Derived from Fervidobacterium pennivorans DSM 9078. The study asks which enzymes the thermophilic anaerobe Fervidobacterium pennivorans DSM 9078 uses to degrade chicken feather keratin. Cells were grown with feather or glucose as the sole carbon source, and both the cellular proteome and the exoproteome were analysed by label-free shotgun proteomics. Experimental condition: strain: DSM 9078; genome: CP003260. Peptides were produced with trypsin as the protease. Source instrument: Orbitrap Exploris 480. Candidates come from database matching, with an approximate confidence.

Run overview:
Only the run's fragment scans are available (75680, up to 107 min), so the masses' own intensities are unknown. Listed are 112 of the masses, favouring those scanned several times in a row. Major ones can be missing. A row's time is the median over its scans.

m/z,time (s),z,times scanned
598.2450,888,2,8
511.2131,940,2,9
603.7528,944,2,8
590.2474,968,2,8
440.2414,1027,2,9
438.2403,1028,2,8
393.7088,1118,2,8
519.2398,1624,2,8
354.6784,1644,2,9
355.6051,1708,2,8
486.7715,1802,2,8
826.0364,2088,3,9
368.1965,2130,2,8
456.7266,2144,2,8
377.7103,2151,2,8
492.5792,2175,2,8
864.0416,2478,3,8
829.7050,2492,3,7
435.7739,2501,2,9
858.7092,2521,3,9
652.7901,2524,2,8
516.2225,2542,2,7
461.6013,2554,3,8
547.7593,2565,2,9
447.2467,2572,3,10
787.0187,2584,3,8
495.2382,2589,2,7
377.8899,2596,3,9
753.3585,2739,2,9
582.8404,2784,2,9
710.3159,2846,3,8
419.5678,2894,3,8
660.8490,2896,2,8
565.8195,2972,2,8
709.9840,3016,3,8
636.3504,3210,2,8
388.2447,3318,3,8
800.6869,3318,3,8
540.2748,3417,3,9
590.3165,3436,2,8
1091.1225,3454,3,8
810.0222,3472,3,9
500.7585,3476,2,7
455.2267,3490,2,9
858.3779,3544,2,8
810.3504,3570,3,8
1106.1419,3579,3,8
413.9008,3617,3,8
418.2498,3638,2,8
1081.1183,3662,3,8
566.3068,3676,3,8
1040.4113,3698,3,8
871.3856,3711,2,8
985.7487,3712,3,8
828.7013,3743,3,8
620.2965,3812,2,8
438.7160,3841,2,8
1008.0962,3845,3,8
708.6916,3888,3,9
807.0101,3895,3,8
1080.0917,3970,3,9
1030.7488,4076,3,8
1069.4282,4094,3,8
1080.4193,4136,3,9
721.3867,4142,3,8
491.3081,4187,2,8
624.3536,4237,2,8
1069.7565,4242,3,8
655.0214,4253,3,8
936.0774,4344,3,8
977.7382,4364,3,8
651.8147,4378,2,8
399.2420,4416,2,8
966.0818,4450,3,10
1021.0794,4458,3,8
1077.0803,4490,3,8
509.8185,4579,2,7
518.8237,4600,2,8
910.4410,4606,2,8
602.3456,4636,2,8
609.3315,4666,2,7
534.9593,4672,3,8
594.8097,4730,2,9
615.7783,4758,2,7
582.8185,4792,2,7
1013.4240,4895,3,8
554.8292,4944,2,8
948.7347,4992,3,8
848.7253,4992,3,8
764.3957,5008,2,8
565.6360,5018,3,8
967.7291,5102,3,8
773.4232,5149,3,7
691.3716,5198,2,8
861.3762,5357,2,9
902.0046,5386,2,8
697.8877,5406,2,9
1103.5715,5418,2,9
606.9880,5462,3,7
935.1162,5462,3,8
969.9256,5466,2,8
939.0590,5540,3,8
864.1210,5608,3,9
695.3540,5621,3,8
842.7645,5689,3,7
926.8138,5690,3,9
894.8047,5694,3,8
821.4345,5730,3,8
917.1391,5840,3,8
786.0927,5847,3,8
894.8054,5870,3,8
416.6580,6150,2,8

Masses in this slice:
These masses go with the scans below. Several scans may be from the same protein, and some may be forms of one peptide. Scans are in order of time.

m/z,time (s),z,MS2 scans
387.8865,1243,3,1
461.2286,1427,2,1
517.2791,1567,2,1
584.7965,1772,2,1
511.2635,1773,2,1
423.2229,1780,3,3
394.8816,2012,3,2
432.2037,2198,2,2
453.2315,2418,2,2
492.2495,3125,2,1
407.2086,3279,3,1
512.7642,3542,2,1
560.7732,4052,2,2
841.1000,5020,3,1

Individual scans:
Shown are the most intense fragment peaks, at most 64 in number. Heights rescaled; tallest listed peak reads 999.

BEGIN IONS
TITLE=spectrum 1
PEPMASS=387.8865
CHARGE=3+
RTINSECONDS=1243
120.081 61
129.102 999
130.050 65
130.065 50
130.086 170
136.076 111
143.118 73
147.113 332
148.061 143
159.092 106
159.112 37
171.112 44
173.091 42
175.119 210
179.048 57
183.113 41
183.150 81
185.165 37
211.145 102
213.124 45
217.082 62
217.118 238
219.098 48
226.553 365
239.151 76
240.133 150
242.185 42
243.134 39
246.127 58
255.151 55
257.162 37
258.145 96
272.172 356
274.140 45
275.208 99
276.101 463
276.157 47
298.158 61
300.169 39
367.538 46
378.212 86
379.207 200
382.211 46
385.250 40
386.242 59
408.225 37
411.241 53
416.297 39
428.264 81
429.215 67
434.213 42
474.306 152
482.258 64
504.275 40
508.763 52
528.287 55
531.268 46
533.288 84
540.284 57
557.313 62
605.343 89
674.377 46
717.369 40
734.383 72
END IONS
Assignment: KWIEMAQKK
Confidence: confident, 99%
Runners-up: none close
Annotation: 129.102 -> y1-H2O, 130.086 -> y1-NH3, 147.113 -> y1, 159.092 -> Imm-W, 275.208 -> y2, 298.158 -> b2-NH3, 382.211 -> prec-NH3^3, 386.242 -> y3-NH3, 411.241 -> b3-NH3, 428.264 -> b3, 429.215 -> internal WIE, 474.306 -> y4, 508.763 -> y8-NH3^2, 540.284 -> b4-NH3, 557.313 -> b4, 605.343 -> y5, 717.369 -> y6-NH3, 734.383 -> y6

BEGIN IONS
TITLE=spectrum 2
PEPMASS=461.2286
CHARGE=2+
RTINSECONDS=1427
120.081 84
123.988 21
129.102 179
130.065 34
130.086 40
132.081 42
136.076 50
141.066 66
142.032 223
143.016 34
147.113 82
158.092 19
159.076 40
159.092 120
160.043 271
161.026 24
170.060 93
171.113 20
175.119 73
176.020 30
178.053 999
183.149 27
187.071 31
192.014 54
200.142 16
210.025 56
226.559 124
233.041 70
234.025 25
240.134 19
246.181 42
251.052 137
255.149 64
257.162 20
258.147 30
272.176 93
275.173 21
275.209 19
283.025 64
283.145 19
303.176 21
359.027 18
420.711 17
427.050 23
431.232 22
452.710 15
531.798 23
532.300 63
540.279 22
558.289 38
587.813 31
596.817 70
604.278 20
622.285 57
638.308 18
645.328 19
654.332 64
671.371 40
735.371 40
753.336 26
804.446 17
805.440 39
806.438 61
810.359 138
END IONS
Assignment: WIEM[+15.9949]AQK
Confidence: fairly confident, 90%
Runners-up: none close
Annotation: 129.102 -> y1-H2O, 130.086 -> y1-NH3, 147.113 -> y1, 159.092 -> Imm-W, 257.162 -> y2-H2O, 258.147 -> y2-NH3, 272.176 -> a2, 275.173 -> y2, 452.710 -> prec-NH3^2, 558.289 -> y5-CH4SO, 604.278 -> y5-H2O, 622.285 -> y5, 671.371 -> y6-CH4SO, 735.371 -> y6

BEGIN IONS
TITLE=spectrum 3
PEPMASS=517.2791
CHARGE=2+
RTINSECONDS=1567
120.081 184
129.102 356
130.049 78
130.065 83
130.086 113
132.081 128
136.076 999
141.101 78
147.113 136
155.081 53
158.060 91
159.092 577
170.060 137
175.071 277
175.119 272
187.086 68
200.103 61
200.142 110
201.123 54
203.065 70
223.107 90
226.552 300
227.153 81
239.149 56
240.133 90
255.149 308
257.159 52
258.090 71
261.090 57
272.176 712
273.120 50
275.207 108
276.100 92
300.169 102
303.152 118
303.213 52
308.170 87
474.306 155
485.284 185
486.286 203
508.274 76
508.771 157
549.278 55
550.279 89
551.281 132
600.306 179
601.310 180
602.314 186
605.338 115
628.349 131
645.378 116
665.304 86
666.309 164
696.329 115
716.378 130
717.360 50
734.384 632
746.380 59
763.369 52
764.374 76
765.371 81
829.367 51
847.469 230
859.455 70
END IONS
Against scan 1, this peptide measures about 128.09 Da lighter. Recurring here: that scan's y1, y2, y4, y5 and y6. Shifted by that mass: that scan's b3 to 300.169 (b2 here).
Assignment: WIEMAQKK
Confidence: confident, 99%
Runners-up: none close
Annotation: 129.102 -> y1-H2O, 130.086 -> y1-NH3, 147.113 -> y1, 159.092 -> Imm-W, 272.176 -> a2, 275.207 -> y2, 300.169 -> b2, 474.306 -> y4, 508.274 -> prec-H2O^2, 605.338 -> y5, 716.378 -> y6-H2O, 717.360 -> y6-NH3, 734.384 -> y6, 847.469 -> y7

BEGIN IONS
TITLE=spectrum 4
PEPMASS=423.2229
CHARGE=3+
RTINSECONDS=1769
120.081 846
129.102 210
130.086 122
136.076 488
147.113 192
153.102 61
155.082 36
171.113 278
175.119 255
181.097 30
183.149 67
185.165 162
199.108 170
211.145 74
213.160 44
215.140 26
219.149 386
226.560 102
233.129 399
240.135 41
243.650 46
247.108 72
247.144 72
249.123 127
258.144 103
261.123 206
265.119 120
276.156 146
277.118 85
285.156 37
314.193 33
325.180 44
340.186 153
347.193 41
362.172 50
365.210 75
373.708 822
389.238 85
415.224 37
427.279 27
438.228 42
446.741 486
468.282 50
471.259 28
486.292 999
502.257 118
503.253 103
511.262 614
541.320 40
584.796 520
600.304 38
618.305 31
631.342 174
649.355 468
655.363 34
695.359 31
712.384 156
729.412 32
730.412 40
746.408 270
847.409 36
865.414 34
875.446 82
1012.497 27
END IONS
Assignment: VFEYGNNIRR
Confidence: confident, 99%
Runners-up: none close
Annotation: 120.081 -> Imm-F, 136.076 -> Imm-Y, 175.119 -> y1, 219.149 -> a2, 247.144 -> b2, 314.193 -> y2-NH3, 365.210 -> y6^2, 427.279 -> y3-NH3, 438.228 -> y7-NH3^2, 446.741 -> y7^2, 502.257 -> y8-H2O^2, 511.262 -> y8^2, 541.320 -> y4-NH3, 584.796 -> y9^2, 655.363 -> y5-NH3, 712.384 -> y6-NH3, 729.412 -> y6, 875.446 -> y7-NH3

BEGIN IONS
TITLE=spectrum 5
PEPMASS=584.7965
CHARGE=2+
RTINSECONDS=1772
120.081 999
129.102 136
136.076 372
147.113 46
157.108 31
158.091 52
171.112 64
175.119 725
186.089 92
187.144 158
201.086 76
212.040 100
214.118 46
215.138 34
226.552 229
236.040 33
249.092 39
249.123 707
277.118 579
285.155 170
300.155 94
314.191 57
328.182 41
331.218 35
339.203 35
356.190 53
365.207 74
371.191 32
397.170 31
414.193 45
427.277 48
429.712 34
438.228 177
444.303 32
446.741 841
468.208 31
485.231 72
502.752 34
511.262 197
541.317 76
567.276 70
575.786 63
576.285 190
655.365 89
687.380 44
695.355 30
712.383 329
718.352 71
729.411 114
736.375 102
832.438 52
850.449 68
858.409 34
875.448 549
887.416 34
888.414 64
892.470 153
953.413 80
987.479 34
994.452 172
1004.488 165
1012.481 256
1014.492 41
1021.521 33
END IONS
Relative to scan 4, the neutral mass is about 99.07 Da lighter. Shared peaks include scan 4's y1, y6, y6^2, y7^2 and y8^2.
Assignment: FEYGNNIRR
Confidence: confident, 99%
Runners-up: none close
Annotation: 120.081 -> Imm-F, 136.076 -> Imm-Y, 157.108 -> y1-H2O, 158.091 -> y1-NH3, 175.119 -> y1, 249.123 -> a2, 277.118 -> b2, 314.191 -> y2-NH3, 328.182 -> y5-NH3^2, 331.218 -> y2, 365.207 -> y6^2, 427.277 -> y3-NH3, 438.228 -> y7-NH3^2, 444.303 -> y3, 446.741 -> y7^2, 502.752 -> y8-NH3^2, 511.262 -> y8^2, 541.317 -> y4-NH3, 575.786 -> prec-H2O^2, 576.285 -> prec-NH3^2, 655.365 -> y5-NH3, 712.383 -> y6-NH3, 729.411 -> y6, 875.448 -> y7-NH3, 892.470 -> y7, 1004.488 -> y8-NH3, 1021.521 -> y8

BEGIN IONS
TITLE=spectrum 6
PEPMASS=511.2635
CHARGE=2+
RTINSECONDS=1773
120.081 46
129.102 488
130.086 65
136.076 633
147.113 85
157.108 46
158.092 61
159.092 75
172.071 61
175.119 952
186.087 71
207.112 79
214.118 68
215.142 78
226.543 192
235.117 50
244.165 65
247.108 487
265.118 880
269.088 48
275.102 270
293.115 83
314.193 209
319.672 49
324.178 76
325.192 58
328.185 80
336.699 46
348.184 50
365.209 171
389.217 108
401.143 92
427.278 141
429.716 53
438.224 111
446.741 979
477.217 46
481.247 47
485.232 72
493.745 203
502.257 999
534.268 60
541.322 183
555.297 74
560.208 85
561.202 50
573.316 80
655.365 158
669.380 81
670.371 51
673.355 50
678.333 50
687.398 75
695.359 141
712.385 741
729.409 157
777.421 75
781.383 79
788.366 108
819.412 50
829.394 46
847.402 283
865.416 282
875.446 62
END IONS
Relative to scan 5, the neutral mass is about 147.07 Da lighter. The peaks in common include that scan's y1, y6, y6^2 and y7^2.
Assignment: EYGNNIRR
Confidence: confident, 98%
Runners-up: none close
Annotation: 136.076 -> Imm-Y, 157.108 -> y1-H2O, 158.092 -> y1-NH3, 172.071 -> internal GN, 175.119 -> y1, 265.118 -> a2, 275.102 -> b2-H2O, 293.115 -> b2, 314.193 -> y2-NH3, 328.185 -> y5-NH3^2, 336.699 -> y5^2, 365.209 -> y6^2, 427.278 -> y3-NH3, 438.224 -> y7-NH3^2, 446.741 -> y7^2, 502.257 -> prec-H2O^2, 541.322 -> y4-NH3, 560.208 -> b5-H2O, 655.365 -> y5-NH3, 712.385 -> y6-NH3, 729.409 -> y6, 819.412 -> a7, 829.394 -> b7-H2O, 847.402 -> b7, 875.446 -> y7-NH3

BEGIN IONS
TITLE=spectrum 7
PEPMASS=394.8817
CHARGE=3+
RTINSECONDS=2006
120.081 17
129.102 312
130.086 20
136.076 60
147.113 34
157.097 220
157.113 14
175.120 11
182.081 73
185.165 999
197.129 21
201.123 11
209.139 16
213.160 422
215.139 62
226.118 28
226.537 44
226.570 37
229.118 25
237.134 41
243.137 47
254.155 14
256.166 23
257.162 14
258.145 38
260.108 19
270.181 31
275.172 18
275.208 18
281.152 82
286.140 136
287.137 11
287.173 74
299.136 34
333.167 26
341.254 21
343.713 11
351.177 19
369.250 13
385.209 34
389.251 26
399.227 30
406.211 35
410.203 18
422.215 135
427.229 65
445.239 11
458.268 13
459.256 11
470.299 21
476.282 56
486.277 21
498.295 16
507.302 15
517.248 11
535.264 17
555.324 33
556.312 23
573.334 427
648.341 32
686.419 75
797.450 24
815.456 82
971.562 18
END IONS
Assignment: HVNAILEMQK
Confidence: fairly confident, 90%
Runners-up: none close
Annotation: 129.102 -> y1-H2O, 130.086 -> y1-NH3, 147.113 -> y1, 209.139 -> a2, 237.134 -> b2, 257.162 -> y2-H2O, 258.145 -> y2-NH3, 275.172 -> y2, 333.167 -> b3-H2O, 351.177 -> b3, 406.211 -> y3, 422.215 -> b4, 517.248 -> y4-H2O, 648.341 -> y5
Likely co-fragmented peptide: IVGVEIPSNKK/3 at m/z 395.24, with 213.160 -> b2, 270.181 -> b3, 275.208 -> y2, 369.250 -> b4, 389.251 -> y3, 476.282 -> y4, 498.295 -> b5, 573.334 -> y5, 686.419 -> y6

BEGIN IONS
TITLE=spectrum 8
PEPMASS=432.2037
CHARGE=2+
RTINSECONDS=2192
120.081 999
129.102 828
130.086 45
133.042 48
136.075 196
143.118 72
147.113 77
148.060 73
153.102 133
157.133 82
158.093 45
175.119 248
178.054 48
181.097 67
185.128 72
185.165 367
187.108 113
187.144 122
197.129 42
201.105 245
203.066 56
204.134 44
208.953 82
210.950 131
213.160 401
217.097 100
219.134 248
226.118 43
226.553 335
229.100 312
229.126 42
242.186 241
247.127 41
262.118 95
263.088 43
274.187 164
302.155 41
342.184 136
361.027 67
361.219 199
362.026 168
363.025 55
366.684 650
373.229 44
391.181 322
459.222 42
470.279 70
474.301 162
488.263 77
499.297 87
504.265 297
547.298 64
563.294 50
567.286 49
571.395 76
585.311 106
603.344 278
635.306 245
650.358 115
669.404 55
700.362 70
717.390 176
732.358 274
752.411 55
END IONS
Assignment: MPMLKDE
Confidence: confident, 99%
Runners-up: none close
Annotation: 148.060 -> y1, 201.105 -> a2, 229.100 -> b2, 263.088 -> y2, 342.184 -> internal PML, 366.684 -> y6^2, 373.229 -> internal MLK, 391.181 -> y3, 470.279 -> internal PMLK, 504.265 -> y4, 635.306 -> y5, 732.358 -> y6
Likely co-fragmented peptide: FNELSVR/2 at m/z 432.73, with 175.119 -> y1, 262.118 -> b2, 274.187 -> y2, 361.219 -> y3, 474.301 -> y4, 603.344 -> y5, 717.390 -> y6

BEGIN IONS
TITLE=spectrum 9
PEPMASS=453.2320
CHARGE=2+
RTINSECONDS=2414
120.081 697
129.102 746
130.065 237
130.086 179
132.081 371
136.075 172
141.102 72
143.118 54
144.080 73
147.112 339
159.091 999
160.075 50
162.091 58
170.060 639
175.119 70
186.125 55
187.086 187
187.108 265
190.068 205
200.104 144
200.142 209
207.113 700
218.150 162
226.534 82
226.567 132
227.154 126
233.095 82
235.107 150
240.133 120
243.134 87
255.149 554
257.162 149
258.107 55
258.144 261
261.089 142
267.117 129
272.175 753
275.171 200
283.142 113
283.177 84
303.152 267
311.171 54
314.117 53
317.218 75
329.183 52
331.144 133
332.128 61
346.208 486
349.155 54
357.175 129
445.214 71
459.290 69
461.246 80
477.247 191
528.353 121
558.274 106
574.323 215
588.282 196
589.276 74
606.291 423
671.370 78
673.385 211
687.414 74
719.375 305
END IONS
Against scan 2, this peptide measures about 15.99 Da lighter. Recurring here: scan 2's y1 and y2. Moved by the same mass: that scan's y5 to 606.291, y6 to 719.375.
Assignment: WIEMAQK
Confidence: confident, 99%
Runners-up: none close
Annotation: 129.102 -> y1-H2O, 130.086 -> y1-NH3, 147.112 -> y1, 159.091 -> Imm-W, 257.162 -> y2-H2O, 258.144 -> y2-NH3, 272.175 -> a2, 275.171 -> y2, 314.117 -> internal EMA-H2O, 329.183 -> y3-NH3, 331.144 -> internal MAQ, 332.128 -> internal EMA, 346.208 -> y3, 445.214 -> internal IEMA, 477.247 -> y4, 588.282 -> y5-H2O, 606.291 -> y5, 719.375 -> y6

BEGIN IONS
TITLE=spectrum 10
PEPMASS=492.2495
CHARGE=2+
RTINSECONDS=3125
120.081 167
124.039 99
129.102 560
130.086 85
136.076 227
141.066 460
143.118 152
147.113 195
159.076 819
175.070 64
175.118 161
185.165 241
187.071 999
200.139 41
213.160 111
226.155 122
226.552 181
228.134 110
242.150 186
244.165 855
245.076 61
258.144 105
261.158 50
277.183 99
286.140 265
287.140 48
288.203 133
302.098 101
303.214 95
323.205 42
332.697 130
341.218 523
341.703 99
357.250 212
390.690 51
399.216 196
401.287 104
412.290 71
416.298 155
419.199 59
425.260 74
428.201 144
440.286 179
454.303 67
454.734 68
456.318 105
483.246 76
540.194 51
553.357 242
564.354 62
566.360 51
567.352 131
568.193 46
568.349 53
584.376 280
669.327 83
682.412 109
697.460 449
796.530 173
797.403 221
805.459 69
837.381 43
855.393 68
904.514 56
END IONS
Assignment: GEDEHLRK
Confidence: confident, 99%
Runners-up: none close
Annotation: 129.102 -> y1-H2O, 130.086 -> y1-NH3, 147.113 -> y1, 159.076 -> a2, 187.071 -> b2, 277.183 -> y4^2, 302.098 -> b3, 303.214 -> y2, 332.697 -> y5-H2O^2, 341.703 -> y5^2, 399.216 -> y6^2, 416.298 -> y3, 419.199 -> b7^2, 454.734 -> y7-H2O^2, 483.246 -> prec-H2O^2, 553.357 -> y4, 837.381 -> b7

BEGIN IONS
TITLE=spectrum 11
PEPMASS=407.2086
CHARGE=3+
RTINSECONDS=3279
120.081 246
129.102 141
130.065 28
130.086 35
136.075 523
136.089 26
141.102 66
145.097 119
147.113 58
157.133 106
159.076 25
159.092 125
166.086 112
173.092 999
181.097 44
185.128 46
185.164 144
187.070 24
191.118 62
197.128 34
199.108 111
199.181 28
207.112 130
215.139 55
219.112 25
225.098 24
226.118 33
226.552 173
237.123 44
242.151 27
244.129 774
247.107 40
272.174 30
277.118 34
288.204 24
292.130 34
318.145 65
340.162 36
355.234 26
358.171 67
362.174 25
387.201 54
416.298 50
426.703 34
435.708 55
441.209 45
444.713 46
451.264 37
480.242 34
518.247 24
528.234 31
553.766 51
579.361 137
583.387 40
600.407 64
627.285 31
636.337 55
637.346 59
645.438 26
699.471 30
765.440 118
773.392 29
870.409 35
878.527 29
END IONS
Assignment: LAFDHGVKDAF
Confidence: confident, 99%
Runners-up: none close
Annotation: 120.081 -> Imm-F, 157.133 -> a2, 166.086 -> y1, 185.128 -> b2, 219.112 -> y2-H2O, 237.123 -> y2, 387.201 -> y7^2, 435.708 -> y8-H2O^2, 444.713 -> y8^2, 480.242 -> y4, 518.247 -> y9^2, 553.766 -> y10^2, 636.337 -> y6, 773.392 -> y7, 870.409 -> y8-H2O

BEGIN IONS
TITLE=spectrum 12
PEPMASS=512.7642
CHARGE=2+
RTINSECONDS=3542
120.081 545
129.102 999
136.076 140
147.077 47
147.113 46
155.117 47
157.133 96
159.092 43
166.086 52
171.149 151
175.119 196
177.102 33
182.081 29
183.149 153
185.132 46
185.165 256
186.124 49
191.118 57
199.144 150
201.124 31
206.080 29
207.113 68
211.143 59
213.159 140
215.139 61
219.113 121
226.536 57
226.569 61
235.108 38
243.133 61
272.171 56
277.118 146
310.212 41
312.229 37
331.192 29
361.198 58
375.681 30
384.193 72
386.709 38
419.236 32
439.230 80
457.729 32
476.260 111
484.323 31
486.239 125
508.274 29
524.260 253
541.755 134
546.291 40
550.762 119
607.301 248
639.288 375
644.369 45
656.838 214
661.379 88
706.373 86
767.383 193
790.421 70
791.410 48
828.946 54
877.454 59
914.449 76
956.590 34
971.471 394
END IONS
Assignment: FSEGKGPFR
Confidence: leaning, 80%
Runners-up: none close
Annotation: 120.081 -> Imm-F, 175.119 -> y1, 207.113 -> a2, 235.108 -> b2, 331.192 -> y6^2, 386.709 -> y7-H2O^2, 419.236 -> y3, 439.230 -> y8^2, 476.260 -> y4, 661.379 -> y6, 790.421 -> y7, 877.454 -> y8

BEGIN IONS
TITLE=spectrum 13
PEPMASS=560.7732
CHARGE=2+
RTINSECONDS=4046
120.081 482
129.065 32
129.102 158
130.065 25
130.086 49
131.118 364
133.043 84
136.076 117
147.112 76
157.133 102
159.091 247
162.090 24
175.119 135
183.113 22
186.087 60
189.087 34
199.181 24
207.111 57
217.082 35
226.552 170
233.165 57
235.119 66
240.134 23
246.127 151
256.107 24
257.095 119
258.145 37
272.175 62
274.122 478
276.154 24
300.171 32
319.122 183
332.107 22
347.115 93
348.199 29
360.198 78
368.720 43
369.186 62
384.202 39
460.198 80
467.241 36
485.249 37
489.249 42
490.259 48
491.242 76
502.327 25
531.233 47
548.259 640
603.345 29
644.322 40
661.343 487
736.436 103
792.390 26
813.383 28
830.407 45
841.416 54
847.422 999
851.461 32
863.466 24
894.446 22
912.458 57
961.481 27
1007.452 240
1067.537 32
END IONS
Assignment: IC[+57.0215]WLGMGQR
Confidence: confident, 99%
Runners-up: none close
Annotation: 133.043 -> Imm-C(cam), 159.091 -> Imm-W, 175.119 -> y1, 186.087 -> internal GQ, 272.175 -> internal WL-CO, 274.122 -> b2, 300.171 -> internal WL, 319.122 -> internal C[+57.0215]W-CO, 347.115 -> internal C[+57.0215]W, 360.198 -> y3, 460.198 -> b3, 491.242 -> y4, 531.233 -> y5-NH3, 548.259 -> y5, 644.322 -> y6-NH3, 661.343 -> y6, 847.422 -> y7, 1007.452 -> y8

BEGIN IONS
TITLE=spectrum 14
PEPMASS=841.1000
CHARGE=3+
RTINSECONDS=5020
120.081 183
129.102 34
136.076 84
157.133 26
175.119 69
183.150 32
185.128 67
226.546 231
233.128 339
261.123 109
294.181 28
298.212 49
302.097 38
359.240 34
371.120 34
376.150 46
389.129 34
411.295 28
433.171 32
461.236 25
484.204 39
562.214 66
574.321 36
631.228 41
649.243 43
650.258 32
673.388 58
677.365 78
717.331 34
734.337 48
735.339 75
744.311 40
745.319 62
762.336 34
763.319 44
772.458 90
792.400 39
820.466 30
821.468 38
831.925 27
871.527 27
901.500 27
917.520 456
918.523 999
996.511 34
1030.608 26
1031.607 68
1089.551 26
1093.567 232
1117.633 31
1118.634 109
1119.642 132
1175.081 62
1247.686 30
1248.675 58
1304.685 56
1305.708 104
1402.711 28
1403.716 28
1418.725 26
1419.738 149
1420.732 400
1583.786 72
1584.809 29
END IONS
Assignment: LAFDHGVKDAFNIPGYVPEYIR
Confidence: tentative, 60%
Runners-up: none close
Annotation: 120.081 -> Imm-F, 136.076 -> Imm-Y, 157.133 -> a2, 175.119 -> y1, 185.128 -> b2, 677.365 -> y5, 996.511 -> y8, 1093.567 -> y9

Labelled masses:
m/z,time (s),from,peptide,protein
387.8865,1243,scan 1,KWIEMAQKK,hutU
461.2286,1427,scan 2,WIEM[+15.9949]AQK,hutU
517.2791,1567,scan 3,WIEMAQKK,hutU
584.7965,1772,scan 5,FEYGNNIRR,hutU
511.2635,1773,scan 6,EYGNNIRR,hutU
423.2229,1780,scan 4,VFEYGNNIRR,hutU
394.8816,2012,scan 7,HVNAILEMQK,hutU
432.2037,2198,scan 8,MPMLKDE,hutU
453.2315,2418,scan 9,WIEMAQK,hutU
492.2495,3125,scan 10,GEDEHLRK,hutU
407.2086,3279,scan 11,LAFDHGVKDAF,hutU
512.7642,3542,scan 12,FSEGKGPFR (uncertain),"hutU, if the peptide is right"
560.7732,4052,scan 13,IC[+57.0215]WLGMGQR,hutU
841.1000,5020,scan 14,LAFDHGVKDAFNIPGYVPEYIR (uncertain),"hutU, if the peptide is right"

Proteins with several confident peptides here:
- Scans 1, 2, 3, 4, 5, 6, 7, 8, 9, 10, 11 and 13: 11 peptides of Urocanate hydratase (hutU, H9UEG2). These scans cover residues 299-308, 313-333, 378-393, 403-411 and 545-551 of its 551 residues. Scans 12 and 14 may belong here too.